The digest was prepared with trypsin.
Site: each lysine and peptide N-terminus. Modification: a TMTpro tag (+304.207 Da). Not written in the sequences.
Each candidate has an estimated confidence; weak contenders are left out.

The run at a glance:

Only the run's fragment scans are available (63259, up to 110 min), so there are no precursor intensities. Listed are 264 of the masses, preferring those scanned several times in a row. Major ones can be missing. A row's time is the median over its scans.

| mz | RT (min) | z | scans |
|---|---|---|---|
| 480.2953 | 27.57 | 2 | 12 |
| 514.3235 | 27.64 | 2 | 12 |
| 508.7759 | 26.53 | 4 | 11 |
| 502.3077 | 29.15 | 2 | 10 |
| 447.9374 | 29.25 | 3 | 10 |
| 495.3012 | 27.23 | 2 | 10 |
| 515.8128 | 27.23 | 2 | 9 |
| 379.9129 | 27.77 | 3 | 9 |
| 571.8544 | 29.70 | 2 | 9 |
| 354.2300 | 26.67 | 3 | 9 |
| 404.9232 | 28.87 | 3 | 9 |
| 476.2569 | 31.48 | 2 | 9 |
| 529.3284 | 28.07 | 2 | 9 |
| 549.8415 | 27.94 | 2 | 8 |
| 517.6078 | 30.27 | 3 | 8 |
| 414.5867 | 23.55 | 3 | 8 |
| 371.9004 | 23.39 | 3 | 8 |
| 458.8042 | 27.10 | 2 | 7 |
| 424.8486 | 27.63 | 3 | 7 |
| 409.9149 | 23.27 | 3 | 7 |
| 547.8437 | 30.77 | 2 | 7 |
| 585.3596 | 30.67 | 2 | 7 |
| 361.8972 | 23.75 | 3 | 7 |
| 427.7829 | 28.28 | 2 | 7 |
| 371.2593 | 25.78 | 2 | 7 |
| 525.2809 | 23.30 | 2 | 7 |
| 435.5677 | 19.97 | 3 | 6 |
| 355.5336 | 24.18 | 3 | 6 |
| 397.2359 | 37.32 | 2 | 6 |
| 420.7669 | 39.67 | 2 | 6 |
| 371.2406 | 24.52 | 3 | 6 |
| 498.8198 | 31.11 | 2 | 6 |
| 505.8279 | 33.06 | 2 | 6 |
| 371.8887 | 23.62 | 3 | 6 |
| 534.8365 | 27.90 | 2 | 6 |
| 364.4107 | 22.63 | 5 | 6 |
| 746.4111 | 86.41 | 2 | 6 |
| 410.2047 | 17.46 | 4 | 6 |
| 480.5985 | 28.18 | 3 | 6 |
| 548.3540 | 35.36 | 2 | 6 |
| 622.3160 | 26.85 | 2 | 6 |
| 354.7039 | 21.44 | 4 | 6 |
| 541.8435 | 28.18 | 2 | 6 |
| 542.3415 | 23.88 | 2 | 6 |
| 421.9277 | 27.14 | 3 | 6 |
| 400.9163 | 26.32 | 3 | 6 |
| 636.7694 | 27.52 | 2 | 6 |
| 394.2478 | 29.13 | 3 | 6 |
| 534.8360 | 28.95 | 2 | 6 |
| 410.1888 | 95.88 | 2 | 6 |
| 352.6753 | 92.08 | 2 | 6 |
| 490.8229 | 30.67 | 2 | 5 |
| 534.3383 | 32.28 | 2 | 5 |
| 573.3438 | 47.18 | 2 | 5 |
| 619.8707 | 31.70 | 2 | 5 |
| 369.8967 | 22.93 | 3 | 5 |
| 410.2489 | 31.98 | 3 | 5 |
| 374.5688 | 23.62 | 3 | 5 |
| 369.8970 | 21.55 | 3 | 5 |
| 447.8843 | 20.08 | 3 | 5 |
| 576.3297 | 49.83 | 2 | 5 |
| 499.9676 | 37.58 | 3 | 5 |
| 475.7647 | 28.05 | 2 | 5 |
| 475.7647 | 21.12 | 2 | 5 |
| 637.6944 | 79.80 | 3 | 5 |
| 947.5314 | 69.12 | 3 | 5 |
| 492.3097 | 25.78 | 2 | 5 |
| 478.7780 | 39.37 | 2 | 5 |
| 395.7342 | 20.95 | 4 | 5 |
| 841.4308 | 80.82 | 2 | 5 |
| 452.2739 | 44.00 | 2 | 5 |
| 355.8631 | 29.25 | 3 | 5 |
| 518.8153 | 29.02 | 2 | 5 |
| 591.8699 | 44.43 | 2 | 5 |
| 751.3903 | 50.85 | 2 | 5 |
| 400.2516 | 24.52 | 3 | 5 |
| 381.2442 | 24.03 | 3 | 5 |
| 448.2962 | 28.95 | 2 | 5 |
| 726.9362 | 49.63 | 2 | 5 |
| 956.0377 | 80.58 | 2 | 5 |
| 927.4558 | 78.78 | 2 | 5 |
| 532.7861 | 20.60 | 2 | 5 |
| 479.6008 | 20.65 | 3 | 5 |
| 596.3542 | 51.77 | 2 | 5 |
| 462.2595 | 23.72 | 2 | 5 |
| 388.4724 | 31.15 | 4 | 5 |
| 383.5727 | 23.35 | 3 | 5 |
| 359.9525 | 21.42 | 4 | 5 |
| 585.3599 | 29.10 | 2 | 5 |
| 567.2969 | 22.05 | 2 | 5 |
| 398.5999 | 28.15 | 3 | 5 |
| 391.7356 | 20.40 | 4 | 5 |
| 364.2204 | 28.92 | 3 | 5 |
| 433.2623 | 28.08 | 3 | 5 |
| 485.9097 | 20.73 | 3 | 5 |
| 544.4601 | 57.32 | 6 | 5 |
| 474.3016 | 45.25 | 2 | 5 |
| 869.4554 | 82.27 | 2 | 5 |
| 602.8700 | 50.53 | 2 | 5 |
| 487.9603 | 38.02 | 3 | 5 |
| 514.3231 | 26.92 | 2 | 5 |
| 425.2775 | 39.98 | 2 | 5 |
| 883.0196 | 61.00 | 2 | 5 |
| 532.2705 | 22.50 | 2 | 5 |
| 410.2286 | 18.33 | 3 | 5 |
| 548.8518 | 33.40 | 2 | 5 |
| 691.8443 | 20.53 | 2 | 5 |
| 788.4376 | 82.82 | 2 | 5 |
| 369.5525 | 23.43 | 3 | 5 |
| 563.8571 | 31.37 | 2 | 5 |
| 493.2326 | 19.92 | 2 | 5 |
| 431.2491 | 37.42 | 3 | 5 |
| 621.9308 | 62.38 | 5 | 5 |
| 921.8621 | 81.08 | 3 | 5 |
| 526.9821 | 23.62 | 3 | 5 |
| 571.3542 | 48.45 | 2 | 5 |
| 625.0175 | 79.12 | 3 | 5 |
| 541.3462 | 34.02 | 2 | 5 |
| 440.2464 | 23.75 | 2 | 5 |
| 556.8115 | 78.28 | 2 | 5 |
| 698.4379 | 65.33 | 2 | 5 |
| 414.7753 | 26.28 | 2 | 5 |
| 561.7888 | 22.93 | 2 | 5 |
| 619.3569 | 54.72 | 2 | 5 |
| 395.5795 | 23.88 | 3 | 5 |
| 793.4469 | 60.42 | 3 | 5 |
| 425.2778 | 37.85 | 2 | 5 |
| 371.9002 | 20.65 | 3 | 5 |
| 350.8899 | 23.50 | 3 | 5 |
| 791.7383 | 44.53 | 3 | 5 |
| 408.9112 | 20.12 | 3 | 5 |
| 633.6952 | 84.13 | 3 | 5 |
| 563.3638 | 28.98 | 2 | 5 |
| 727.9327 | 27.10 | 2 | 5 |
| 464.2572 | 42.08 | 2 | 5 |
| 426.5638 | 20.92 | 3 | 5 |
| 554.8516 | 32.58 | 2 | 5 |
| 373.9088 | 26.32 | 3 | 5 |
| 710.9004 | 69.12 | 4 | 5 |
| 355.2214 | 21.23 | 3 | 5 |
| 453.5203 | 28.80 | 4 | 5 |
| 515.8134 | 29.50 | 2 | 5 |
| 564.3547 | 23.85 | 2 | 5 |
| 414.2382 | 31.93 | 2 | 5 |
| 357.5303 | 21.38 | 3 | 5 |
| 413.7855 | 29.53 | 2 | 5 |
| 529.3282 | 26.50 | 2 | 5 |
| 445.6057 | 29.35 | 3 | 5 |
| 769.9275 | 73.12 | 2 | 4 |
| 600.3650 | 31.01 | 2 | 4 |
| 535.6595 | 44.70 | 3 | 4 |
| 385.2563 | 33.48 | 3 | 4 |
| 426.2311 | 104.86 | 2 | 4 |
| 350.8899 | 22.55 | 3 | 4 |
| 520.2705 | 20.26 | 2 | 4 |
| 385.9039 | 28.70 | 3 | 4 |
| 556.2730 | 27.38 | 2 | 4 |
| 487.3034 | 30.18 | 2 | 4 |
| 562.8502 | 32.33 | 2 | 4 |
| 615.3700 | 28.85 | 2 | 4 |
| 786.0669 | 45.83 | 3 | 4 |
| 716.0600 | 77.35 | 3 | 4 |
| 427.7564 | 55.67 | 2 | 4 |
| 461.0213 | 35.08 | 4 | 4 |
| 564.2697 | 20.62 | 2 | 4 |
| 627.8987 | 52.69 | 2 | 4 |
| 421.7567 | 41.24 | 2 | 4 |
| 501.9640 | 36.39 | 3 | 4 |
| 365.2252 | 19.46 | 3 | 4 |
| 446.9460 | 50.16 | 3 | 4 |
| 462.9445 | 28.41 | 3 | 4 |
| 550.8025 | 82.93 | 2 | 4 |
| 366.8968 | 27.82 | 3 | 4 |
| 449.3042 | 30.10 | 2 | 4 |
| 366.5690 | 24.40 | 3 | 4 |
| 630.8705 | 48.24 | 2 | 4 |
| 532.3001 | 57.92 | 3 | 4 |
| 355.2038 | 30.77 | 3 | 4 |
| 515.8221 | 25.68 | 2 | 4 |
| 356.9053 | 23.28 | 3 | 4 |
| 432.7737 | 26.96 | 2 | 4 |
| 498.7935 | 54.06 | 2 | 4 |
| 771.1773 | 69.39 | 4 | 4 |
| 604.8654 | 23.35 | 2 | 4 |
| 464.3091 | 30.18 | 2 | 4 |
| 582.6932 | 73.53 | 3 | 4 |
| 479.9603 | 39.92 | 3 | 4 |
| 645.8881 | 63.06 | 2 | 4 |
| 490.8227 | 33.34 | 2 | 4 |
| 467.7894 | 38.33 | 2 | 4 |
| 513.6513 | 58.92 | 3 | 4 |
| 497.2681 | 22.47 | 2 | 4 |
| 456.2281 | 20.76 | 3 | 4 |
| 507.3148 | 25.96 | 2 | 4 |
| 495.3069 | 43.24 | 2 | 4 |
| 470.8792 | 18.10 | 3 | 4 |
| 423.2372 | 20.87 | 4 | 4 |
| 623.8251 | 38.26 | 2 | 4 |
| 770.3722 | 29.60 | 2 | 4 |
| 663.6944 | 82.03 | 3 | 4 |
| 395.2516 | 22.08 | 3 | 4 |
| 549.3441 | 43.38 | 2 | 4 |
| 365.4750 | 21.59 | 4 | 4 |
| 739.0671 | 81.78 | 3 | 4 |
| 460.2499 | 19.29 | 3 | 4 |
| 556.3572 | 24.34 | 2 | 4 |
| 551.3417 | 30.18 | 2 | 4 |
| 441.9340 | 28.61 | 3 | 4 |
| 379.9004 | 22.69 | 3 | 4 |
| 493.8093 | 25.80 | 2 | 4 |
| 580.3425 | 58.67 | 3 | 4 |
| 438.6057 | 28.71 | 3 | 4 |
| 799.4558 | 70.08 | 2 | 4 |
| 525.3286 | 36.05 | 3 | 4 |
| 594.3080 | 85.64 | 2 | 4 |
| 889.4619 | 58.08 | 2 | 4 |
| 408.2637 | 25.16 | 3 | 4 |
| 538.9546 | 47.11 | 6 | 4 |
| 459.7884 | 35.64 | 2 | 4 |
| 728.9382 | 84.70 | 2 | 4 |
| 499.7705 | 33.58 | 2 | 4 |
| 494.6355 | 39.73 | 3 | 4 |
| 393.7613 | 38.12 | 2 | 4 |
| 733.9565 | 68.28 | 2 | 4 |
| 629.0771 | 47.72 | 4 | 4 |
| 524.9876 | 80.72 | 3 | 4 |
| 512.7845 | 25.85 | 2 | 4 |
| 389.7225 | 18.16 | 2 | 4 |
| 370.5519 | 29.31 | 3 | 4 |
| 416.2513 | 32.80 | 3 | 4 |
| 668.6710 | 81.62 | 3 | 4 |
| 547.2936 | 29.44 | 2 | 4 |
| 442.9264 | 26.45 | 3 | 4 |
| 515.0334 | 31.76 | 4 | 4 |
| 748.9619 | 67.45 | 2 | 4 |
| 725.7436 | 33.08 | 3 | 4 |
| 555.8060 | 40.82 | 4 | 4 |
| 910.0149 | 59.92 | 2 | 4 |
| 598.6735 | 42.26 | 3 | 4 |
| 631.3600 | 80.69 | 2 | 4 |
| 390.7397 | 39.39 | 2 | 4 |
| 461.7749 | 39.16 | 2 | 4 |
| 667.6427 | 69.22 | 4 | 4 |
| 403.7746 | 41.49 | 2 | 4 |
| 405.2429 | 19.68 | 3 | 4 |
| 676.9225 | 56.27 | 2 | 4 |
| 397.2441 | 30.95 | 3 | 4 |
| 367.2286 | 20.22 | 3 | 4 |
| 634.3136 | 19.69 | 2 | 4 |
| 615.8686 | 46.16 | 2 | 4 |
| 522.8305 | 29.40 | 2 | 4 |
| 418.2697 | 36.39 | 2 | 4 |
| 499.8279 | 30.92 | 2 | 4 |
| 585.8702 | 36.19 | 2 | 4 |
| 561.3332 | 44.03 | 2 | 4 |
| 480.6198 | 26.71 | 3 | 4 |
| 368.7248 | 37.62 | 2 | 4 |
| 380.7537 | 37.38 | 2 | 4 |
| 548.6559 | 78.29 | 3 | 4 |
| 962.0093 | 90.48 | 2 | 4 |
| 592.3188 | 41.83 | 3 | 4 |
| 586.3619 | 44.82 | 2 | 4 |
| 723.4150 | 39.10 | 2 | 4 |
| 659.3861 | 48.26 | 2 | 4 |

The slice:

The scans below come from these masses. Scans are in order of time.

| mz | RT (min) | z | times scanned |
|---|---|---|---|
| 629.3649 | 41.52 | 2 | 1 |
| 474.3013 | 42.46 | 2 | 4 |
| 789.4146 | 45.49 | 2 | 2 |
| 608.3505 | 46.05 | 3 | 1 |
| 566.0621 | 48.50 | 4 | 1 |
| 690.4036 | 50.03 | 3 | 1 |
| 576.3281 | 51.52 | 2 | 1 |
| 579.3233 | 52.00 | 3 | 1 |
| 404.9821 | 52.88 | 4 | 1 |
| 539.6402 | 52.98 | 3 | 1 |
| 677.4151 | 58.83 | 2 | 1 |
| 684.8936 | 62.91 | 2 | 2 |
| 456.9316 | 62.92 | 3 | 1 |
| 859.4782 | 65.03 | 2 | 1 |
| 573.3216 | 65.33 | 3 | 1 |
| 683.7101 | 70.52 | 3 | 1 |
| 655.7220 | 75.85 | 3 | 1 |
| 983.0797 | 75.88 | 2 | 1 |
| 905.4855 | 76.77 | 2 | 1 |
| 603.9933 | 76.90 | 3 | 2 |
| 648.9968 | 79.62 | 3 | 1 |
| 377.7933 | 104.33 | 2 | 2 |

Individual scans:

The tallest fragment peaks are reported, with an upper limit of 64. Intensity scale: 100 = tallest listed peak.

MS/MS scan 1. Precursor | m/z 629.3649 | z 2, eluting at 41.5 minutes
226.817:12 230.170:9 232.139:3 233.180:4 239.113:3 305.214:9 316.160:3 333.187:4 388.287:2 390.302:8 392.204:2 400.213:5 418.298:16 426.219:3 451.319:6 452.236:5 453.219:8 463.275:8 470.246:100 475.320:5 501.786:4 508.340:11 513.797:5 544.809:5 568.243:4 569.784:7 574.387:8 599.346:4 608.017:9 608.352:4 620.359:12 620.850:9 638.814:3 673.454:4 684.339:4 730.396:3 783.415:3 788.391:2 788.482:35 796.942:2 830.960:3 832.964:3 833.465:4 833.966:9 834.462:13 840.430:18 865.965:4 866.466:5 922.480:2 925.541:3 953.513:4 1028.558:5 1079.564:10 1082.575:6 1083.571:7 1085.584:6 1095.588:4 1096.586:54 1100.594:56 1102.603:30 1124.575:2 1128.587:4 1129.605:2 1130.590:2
Leading candidate: IGVVDHTGR
Match confidence: 0.99
Marked peaks:
mz,ion
232.139,y2
333.187,y3
470.246,y4
684.339,y6
783.415,y7
392.204,y7 2+
840.430,y8
418.298,b1
475.320,b2
574.387,b3
673.454,b4
788.482,b5
925.541,b6
463.275,b6 2+
513.797,b7 2+
316.160,y3-NH3
452.236,y4-H2O
453.219,y4-NH3
568.243,y5-NH3
390.302,a1
620.359,parent-H2O 2+
620.850,parent-NH3 2+
239.113,internal-HT
305.214,cleaved tag

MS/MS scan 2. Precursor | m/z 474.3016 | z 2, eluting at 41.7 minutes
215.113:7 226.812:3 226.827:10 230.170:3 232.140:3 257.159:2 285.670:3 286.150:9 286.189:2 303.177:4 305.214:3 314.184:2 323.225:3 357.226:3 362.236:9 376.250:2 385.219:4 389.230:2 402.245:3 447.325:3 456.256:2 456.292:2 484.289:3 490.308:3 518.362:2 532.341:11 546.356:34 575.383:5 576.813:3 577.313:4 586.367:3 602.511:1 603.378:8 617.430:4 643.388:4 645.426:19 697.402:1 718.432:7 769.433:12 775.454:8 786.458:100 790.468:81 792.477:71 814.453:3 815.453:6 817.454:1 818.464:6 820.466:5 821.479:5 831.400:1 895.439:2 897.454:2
Leading candidate: GLAVAGR
Match confidence: 0.50
Marked peaks:
mz,ion
232.140,y2
303.177,y3
402.245,y4
586.367,y6
362.236,b1
546.356,b3
645.426,b4
215.113,y2-NH3
286.150,y3-NH3
385.219,y4-NH3
456.256,y5-NH3
447.325,a2
518.362,a3
617.430,a4
305.214,cleaved tag

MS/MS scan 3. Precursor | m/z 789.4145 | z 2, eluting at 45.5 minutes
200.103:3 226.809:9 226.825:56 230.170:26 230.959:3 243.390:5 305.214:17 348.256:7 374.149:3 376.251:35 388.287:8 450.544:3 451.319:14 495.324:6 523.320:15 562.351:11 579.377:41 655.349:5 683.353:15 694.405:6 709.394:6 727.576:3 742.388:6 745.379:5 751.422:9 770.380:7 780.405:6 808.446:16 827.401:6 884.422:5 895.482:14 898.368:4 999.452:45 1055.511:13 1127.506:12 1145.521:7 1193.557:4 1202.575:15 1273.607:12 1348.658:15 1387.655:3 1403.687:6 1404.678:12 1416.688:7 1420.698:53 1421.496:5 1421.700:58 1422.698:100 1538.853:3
Leading candidate: AHME[Dehydrated]EDAGK
Match confidence: 0.45
Close rivals: AHMEE[Dehydrated]DAGK (0.45)
Same sequence; the site is what is uncertain.
Marked peaks for the leading candidate:
mz,ion
451.319,y1
579.377,y3
694.405,y4
1202.575,y8
376.251,b1
884.422,b5
999.452,b6
1127.506,b8
562.351,y3-NH3
348.256,a1
780.405,parent-H2O 2+
305.214,cleaved tag

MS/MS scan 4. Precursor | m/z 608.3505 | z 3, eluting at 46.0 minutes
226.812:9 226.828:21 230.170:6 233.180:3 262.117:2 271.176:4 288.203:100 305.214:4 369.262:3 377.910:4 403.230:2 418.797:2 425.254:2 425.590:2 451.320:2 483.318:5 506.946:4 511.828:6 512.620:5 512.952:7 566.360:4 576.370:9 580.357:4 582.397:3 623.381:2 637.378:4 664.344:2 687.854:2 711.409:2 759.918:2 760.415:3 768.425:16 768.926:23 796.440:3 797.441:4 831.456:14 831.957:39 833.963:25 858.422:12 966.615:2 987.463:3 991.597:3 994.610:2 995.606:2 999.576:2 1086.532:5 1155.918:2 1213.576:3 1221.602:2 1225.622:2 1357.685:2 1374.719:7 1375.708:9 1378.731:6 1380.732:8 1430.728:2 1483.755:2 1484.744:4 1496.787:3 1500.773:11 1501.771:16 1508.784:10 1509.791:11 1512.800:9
Leading candidate: KVEGHNFDIR
Match confidence: 0.99
Marked peaks:
mz,ion
288.203,y2
403.230,y3
664.344,y5
858.422,y7
987.463,y8
1086.532,y9
369.262,b1 2+
418.797,b2 2+
483.318,b3 2+
511.828,b4 2+
580.357,b5 2+
637.378,b6 2+
768.425,b8 2+
271.176,y2-NH3
759.918,b8-NH3 2+
305.214,cleaved tag
760.415,b8-NH3 2+ 13C
768.926,b8 2+ 13C

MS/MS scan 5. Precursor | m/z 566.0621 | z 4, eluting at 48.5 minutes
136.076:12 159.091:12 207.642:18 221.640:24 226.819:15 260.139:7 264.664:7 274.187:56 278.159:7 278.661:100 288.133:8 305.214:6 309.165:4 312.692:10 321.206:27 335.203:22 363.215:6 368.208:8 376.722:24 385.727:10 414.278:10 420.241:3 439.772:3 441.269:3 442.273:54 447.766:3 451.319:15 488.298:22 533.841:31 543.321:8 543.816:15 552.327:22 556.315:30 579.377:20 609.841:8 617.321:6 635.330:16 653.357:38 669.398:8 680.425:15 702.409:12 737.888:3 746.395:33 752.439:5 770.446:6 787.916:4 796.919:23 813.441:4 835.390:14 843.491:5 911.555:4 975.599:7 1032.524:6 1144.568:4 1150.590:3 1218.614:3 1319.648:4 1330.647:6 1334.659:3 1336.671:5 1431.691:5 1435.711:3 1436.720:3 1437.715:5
Leading candidate: HNLTWSDQPGKDVR
Match confidence: 0.99
Marked peaks:
mz,ion
274.187,y2
439.772,y5 2+
488.298,y6 2+
552.327,y7 2+
609.841,y8 2+
653.357,y9 2+
746.395,y10 2+
796.919,y11 2+
442.273,b1
221.640,b1 2+
556.315,b2
278.661,b2 2+
669.398,b3
335.203,b3 2+
770.446,b4
385.727,b4 2+
543.321,y7-H2O 2+
543.816,y7-NH3 2+
737.888,y10-NH3 2+
787.916,y11-H2O 2+
752.439,b4-H2O
376.722,b4-H2O 2+
414.278,a1
260.139,internal-TW-CO
288.133,internal-TW
702.409,internal-PGKD
159.091,immonium W
305.214,cleaved tag

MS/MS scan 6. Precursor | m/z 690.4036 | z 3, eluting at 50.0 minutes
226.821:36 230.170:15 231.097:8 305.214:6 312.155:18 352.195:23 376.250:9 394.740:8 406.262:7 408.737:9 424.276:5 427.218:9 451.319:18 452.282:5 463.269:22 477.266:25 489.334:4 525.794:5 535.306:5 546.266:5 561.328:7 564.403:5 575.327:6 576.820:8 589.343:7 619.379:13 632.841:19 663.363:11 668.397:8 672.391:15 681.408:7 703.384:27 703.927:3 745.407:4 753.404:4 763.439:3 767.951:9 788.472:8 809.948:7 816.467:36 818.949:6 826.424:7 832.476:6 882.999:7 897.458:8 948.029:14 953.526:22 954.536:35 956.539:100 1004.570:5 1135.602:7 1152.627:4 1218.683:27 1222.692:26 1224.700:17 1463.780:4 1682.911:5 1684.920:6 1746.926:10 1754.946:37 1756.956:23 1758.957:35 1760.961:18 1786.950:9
Leading candidate: TEQYAVRPQQIK
Match confidence: 0.90
Marked peaks:
mz,ion
451.319,y1
564.403,y2
703.927,y9 2+
767.951,y10 2+
832.476,y11 2+
406.262,b1
535.306,b2
663.363,b3
826.424,b4
897.458,b5
1152.627,b7
576.820,b7 2+
753.404,b10 2+
809.948,b11 2+
1135.602,b7-NH3
305.214,cleaved tag

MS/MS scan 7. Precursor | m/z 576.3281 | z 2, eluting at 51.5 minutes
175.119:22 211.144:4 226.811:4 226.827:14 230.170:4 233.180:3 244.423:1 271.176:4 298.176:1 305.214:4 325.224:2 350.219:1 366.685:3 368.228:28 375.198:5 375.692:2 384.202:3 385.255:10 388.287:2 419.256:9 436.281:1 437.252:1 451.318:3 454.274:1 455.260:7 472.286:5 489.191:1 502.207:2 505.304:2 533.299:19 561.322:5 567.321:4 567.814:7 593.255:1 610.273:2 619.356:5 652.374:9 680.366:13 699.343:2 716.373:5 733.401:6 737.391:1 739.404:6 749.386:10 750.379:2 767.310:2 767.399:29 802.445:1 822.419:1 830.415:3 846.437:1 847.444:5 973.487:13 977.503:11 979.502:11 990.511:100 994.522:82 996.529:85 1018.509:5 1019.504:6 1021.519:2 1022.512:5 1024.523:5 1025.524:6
Leading candidate: NNFSPLR
Match confidence: 0.99
Marked peaks:
mz,ion
175.119,y1
385.255,y3
472.286,y4
619.356,y5
733.401,y6
419.256,b1
533.299,b2
680.366,b3
767.399,b4
271.176,y2-NH3
368.228,y3-NH3
454.274,y4-H2O
455.260,y4-NH3
716.373,y6-NH3
749.386,b4-H2O
750.379,b4-NH3
846.437,b5-H2O
505.304,a2
652.374,a3
739.404,a4
567.321,parent-H2O 2+
567.814,parent-NH3 2+
298.176,internal-SPL
305.214,cleaved tag

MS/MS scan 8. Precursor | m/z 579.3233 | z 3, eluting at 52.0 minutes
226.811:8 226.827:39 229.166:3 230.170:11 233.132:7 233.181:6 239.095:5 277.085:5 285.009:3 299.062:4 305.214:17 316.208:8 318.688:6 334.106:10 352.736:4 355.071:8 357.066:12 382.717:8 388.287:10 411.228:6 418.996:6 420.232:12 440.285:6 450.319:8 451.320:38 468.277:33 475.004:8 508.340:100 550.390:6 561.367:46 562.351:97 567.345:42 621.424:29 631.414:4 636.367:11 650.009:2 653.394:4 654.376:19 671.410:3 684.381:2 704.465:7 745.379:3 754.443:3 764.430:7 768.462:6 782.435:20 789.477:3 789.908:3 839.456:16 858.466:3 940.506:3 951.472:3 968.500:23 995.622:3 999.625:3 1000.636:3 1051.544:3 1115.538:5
Leading candidate: YVSQGEM[Oxidation]IGK
Match confidence: 0.99
Marked peaks:
mz,ion
451.320,y1
508.340,y2
621.424,y3
768.462,y4
468.277,b1
567.345,b2
654.376,b3
782.435,b4
839.456,b5
968.500,b6
1115.538,b7
704.465,y4-CH4SO
636.367,b3-H2O
764.430,b4-H2O
951.472,b6-NH3
440.285,a1
754.443,a4
940.506,a6
277.085,internal-EM[Oxidation]
334.106,internal-GEM[Oxidation]
305.214,cleaved tag

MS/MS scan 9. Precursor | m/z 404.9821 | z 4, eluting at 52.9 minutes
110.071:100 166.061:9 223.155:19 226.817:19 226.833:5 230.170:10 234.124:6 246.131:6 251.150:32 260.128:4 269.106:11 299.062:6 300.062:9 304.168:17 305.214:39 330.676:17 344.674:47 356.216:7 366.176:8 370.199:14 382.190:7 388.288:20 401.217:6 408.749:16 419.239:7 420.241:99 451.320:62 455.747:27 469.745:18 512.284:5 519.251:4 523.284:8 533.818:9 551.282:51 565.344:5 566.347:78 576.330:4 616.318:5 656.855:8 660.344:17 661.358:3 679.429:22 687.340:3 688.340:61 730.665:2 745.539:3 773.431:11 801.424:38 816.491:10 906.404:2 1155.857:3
Leading candidate: DMHIHLDK
Match confidence: 0.99
Marked peaks:
mz,ion
451.320,y1
566.347,y2
679.429,y3
816.491,y4
408.749,y4 2+
533.818,y6 2+
356.216,y6 3+
420.241,b1
551.282,b2
688.340,b3
344.674,b3 2+
801.424,b4
401.217,b4 2+
469.745,b5 2+
523.284,a2
660.344,a3
773.431,a4
223.155,internal-HI-CO
251.150,internal-HI
269.106,internal-MH
366.176,internal-HLD
382.190,internal-MHI
519.251,internal-MHIH
110.071,immonium H
305.214,cleaved tag

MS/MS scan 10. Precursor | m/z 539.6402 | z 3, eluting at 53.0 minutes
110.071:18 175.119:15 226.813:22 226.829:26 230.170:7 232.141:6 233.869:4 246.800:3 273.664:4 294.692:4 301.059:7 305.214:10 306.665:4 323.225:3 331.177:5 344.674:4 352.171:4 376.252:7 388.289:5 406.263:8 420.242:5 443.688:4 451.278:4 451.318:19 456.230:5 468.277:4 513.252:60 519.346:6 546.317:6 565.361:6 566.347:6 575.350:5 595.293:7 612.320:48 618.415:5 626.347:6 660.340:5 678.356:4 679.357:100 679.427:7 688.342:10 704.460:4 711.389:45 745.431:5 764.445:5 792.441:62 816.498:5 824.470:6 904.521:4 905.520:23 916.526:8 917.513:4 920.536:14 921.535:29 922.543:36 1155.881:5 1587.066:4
Leading candidate: TGTDLIVVGSHGR as its M+1 isotope
Match confidence: 0.90
Marked peaks:
mz,ion
175.119,y1
232.141,y2
456.230,y4
513.252,y5
612.320,y6
306.665,y6 2+
711.389,y7
824.470,y8
406.263,b1
679.357,b4
792.441,b5
905.520,b6
352.171,y3-NH3
595.293,y6-NH3
920.536,y9-NH3
546.317,b3-H2O
764.445,a5
110.071,immonium H
305.214,cleaved tag
921.535,y9-NH3 13C

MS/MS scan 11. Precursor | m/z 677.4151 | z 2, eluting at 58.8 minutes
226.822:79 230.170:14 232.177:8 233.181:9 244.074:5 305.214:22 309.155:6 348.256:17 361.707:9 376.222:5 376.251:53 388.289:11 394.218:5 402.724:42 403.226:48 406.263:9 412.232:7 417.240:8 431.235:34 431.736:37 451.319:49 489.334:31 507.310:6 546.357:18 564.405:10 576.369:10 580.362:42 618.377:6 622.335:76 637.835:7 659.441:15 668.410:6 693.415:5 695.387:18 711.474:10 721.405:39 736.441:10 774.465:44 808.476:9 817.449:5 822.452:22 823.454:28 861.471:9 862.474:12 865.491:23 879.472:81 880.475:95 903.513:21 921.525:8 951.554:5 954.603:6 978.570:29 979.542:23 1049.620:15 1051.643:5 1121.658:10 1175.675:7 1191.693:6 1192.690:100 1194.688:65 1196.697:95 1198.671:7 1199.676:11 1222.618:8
Leading candidate: ALGLDEK
Match confidence: 0.99
Marked peaks:
mz,ion
451.319,y1
580.362,y2
695.387,y3
808.476,y4
865.491,y5
978.570,y6
376.251,b1
489.334,b2
546.357,b3
659.441,b4
774.465,b5
903.513,b6
348.256,a1
668.410,parent-H2O 2+
305.214,cleaved tag

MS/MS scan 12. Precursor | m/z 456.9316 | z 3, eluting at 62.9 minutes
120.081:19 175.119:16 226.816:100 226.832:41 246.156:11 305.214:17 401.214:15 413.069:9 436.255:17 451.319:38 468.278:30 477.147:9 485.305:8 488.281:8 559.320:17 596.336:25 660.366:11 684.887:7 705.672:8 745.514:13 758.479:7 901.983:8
Leading candidate: YQLTALEAR
Match confidence: 0.99
Marked peaks:
mz,ion
175.119,y1
246.156,y2
488.281,y4
559.320,y5
660.366,y6
468.278,b1
596.336,b2
305.214,cleaved tag

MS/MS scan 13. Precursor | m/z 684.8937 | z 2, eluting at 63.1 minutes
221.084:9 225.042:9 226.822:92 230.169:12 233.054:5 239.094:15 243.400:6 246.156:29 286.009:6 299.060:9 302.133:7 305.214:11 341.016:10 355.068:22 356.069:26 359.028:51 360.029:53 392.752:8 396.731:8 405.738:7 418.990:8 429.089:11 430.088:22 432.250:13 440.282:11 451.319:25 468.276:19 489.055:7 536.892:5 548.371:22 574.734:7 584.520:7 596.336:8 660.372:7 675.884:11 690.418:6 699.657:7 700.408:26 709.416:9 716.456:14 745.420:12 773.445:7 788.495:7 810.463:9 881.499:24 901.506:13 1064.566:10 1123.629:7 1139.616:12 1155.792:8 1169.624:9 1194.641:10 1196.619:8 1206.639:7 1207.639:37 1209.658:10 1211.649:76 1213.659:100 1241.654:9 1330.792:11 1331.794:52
Same neutral mass as scan 12, in a different charge state and at about the same time. Recurring here: that scan's b1, b2, y2 and y6.
Leading candidate: YQLTALEAR
Match confidence: 0.90
Marked peaks:
mz,ion
246.156,y2
660.372,y6
773.445,y7
901.506,y8
468.276,b1
596.336,b2
709.416,b3
810.463,b4
881.499,b5
1123.629,b7
440.282,a1
675.884,parent-H2O 2+
305.214,cleaved tag

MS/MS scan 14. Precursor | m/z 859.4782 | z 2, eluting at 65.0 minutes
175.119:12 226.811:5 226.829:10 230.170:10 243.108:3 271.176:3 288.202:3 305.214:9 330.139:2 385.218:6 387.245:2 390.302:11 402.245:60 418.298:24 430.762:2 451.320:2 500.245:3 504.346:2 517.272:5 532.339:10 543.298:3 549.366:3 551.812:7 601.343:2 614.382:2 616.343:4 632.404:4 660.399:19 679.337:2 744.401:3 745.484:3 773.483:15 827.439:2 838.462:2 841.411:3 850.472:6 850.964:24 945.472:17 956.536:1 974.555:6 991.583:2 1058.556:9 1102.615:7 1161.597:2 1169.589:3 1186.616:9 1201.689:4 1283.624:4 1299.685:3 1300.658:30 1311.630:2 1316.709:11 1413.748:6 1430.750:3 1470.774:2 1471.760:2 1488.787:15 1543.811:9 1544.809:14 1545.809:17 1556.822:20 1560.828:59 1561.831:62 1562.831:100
Leading candidate: LNQLSNQVDNLR
Match confidence: 0.99
Marked peaks:
mz,ion
175.119,y1
288.202,y2
402.245,y3
517.272,y4
616.343,y5
744.401,y6
945.472,y8
1058.556,y9
1186.616,y10
1300.658,y11
418.298,b1
532.339,b2
660.399,b3
773.483,b4
974.555,b6
1102.615,b7
1201.689,b8
1316.709,b9
1430.750,b10
271.176,y2-NH3
385.218,y3-NH3
500.245,y4-NH3
841.411,y7-NH3
1169.589,y10-NH3
1283.624,y11-NH3
1299.685,b9-NH3
390.302,a1
504.346,a2
632.404,a3
745.484,a4
850.472,parent-H2O 2+
850.964,parent-NH3 2+
243.108,internal-NQ
330.139,internal-SNQ
305.214,cleaved tag

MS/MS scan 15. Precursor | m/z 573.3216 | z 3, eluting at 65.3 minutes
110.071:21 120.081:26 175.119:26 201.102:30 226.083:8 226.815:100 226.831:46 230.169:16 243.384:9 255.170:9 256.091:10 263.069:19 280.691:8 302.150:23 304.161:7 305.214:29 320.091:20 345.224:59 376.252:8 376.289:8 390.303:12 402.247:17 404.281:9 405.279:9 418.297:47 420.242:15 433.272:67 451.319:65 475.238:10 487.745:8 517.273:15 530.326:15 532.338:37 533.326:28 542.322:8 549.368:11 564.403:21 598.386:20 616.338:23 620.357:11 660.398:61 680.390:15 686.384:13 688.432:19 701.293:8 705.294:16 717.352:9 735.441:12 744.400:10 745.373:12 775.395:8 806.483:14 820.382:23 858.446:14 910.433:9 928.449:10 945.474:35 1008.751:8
The same neutral mass as scan 14, at another charge and at about the same time. The peaks in common include that scan's b2, b3, y1, y3, y4, y5, y6 and y8.
Leading candidate: LNQLSNQVDNLR
Match confidence: 0.99
Marked peaks:
mz,ion
175.119,y1
402.247,y3
517.273,y4
616.338,y5
744.400,y6
858.446,y7
945.474,y8
418.297,b1
532.338,b2
660.398,b3
928.449,y8-NH3
390.303,a1
305.214,cleaved tag

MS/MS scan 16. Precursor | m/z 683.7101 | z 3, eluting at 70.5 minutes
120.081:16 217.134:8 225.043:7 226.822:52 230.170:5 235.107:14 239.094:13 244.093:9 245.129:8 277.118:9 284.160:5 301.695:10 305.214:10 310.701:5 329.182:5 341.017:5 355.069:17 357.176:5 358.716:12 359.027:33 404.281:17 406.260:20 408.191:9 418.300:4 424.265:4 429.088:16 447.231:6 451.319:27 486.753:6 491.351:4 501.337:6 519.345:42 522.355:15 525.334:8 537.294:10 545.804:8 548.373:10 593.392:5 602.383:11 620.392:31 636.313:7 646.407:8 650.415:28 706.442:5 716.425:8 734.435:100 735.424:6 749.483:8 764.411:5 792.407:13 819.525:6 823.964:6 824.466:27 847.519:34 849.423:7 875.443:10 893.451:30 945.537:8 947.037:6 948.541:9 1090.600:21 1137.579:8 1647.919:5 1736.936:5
Leading candidate: ESN[Deamidated]GVTPFYVGAAK
Match confidence: 0.95
Marked peaks:
mz,ion
451.319,y1
522.355,y2
593.392,y3
650.415,y4
749.483,y5
636.313,b3
792.407,b5
893.451,b6
1137.579,b8
875.443,b6-H2O
406.260,a1
764.411,a5
408.191,internal-PFY
120.081,immonium F
305.214,cleaved tag

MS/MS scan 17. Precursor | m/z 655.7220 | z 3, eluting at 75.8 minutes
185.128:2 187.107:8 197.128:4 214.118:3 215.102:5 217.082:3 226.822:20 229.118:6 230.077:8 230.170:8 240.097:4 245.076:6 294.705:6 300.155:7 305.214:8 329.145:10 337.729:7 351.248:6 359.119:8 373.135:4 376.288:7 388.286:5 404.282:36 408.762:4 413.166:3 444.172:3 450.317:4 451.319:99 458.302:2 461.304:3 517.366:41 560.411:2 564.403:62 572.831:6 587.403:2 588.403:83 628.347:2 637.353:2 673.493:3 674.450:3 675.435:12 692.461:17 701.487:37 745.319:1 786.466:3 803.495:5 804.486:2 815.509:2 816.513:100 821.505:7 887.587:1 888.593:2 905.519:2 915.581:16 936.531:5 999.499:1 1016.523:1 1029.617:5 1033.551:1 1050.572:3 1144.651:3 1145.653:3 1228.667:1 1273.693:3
Leading candidate: VIAIDVNDEQLK
Match confidence: 0.99
Marked peaks:
mz,ion
451.319,y1
564.403,y2
692.461,y3
821.505,y4
936.531,y5
1050.572,y6
404.282,b1
517.366,b2
588.403,b3
701.487,b4
816.513,b5
915.581,b6
1029.617,b7
1144.651,b8
1273.693,b9
674.450,y3-H2O
675.435,y3-NH3
803.495,y4-H2O
1033.551,y6-NH3
376.288,a1
560.411,a3
673.493,a4
887.587,a6
185.128,internal-IA
187.107,internal-DV-CO
214.118,internal-VN
215.102,internal-DV
217.082,internal-DE-CO
229.118,internal-ID
230.077,internal-ND
245.076,internal-DE
300.155,internal-AID
329.145,internal-DVN
359.119,internal-NDE
373.135,internal-DEQ
444.172,internal-DVND
305.214,cleaved tag
1145.653,b8 13C

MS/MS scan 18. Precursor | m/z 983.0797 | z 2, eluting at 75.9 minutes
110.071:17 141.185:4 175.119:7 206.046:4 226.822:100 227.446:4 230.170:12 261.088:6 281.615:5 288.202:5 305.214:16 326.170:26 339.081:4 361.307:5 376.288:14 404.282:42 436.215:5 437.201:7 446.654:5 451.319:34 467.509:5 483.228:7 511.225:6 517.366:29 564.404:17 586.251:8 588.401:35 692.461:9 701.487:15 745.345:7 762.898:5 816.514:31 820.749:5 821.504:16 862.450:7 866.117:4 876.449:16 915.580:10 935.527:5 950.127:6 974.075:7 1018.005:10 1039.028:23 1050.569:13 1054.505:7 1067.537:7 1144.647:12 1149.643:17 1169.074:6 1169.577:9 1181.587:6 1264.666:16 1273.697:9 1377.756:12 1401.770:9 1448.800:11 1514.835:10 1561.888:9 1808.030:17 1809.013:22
The same neutral mass as scan 17, at another charge and at about the same time. The peaks in common include that scan's b6, b8, b9, y1, y2, y3, y4 and y6.
Leading candidate: VIAIDVNDEQLK
Match confidence: 0.99
Marked peaks:
mz,ion
451.319,y1
564.404,y2
692.461,y3
821.504,y4
1050.569,y6
1149.643,y7
1264.666,y8
1377.756,y9
1448.800,y10
1561.888,y11
404.282,b1
517.366,b2
588.401,b3
701.487,b4
816.514,b5
915.580,b6
1144.647,b8
1273.697,b9
1401.770,b10
1514.835,b11
376.288,a1
974.075,parent-H2O 2+
305.214,cleaved tag

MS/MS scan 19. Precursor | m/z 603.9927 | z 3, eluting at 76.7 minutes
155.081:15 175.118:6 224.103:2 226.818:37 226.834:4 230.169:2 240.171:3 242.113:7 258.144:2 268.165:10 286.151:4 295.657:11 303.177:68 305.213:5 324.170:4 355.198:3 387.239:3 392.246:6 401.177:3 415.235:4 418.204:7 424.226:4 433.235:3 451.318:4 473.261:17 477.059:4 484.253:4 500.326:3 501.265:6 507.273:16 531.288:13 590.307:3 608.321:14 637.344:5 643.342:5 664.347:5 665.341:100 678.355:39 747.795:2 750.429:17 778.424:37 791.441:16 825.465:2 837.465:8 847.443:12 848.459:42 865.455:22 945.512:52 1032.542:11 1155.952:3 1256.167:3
Leading candidate: SDTGLSPGLFLDQR
Match confidence: 0.99
Marked peaks:
mz,ion
175.118,y1
303.177,y2
418.204,y3
531.288,y4
678.355,y5
791.441,y6
848.459,y7
945.512,y8
473.261,y8 2+
1032.542,y9
392.246,b1
507.273,b2
608.321,b3
665.341,b4
778.424,b5
865.455,b6
286.151,y2-NH3
401.177,y3-NH3
643.342,y12-H2O 2+
590.307,b3-H2O
847.443,b6-H2O
637.344,a4
750.429,a5
837.465,a6
155.081,internal-PG
224.103,internal-SPG-H2O
242.113,internal-SPG
258.144,internal-GLS
268.165,internal-PGL
355.198,internal-GLSP
415.235,internal-PGLF
305.213,cleaved tag

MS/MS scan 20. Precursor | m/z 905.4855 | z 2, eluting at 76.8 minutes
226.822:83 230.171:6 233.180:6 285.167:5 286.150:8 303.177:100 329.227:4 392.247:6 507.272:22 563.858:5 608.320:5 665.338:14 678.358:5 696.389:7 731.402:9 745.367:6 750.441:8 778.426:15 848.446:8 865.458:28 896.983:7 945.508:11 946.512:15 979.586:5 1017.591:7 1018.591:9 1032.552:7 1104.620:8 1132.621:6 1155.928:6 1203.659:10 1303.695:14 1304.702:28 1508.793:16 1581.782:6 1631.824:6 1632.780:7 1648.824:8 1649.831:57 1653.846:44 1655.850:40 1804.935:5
The same neutral mass as scan 19, in a different charge state and at about the same time. Recurring here: that scan's b4, b5, b6, y2, y5, y7, y8 and y9.
Leading candidate: SDTGLSPGLFLDQR
Match confidence: 0.99
Marked peaks:
mz,ion
303.177,y2
678.358,y5
848.446,y7
945.508,y8
1032.552,y9
1303.695,y12
392.247,b1
507.272,b2
608.320,b3
665.338,b4
778.426,b5
865.458,b6
1132.621,b9
285.167,y2-H2O
286.150,y2-NH3
1104.620,a9
896.983,parent-NH3 2+

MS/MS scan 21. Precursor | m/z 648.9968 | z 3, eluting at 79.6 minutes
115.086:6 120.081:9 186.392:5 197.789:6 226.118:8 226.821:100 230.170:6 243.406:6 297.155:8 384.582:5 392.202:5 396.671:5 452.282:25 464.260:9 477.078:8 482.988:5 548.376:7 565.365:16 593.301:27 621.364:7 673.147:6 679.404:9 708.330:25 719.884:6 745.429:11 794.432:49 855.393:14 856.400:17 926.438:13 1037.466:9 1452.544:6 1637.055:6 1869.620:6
Leading candidate: FLNDPQAFN[Deamidated]EAFAR
Match confidence: 0.99
Marked peaks:
mz,ion
464.260,y4
593.301,y5
297.155,y5 2+
708.330,y6
855.393,y7
926.438,y8
452.282,b1
565.365,b2
679.404,b3
794.432,b4
1037.466,y9-NH3
226.118,internal-PQ
120.081,immonium F

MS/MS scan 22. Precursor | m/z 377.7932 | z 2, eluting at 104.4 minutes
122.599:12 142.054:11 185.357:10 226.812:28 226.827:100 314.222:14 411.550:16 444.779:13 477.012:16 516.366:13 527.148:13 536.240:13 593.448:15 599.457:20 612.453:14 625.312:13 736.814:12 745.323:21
Leading candidate: not identified

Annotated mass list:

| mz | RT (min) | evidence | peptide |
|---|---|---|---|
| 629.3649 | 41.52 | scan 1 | IGVVDHTGR |
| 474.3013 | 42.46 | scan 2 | GLAVAGR (uncertain) |
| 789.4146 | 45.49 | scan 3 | AHME[Dehydrated]EDAGK (site uncertain) |
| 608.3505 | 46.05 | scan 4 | KVEGHNFDIR |
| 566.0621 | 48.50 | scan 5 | HNLTWSDQPGKDVR |
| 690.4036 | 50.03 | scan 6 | TEQYAVRPQQIK |
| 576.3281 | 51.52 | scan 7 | NNFSPLR |
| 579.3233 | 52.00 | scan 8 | YVSQGEM[Oxidation]IGK |
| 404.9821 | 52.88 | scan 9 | DMHIHLDK |
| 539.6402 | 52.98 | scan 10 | TGTDLIVVGSHGR as its M+1 isotope |
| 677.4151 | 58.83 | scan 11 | ALGLDEK |
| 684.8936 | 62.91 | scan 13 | YQLTALEAR |
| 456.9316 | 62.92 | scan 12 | YQLTALEAR |
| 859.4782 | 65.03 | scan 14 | LNQLSNQVDNLR |
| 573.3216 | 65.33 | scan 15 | LNQLSNQVDNLR |
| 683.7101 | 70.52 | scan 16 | ESN[Deamidated]GVTPFYVGAAK |
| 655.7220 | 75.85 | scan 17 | VIAIDVNDEQLK |
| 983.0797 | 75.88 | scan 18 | VIAIDVNDEQLK |
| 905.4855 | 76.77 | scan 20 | SDTGLSPGLFLDQR |
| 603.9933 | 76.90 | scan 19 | SDTGLSPGLFLDQR |
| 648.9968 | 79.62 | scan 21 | FLNDPQAFN[Deamidated]EAFAR |
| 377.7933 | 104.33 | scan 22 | no label |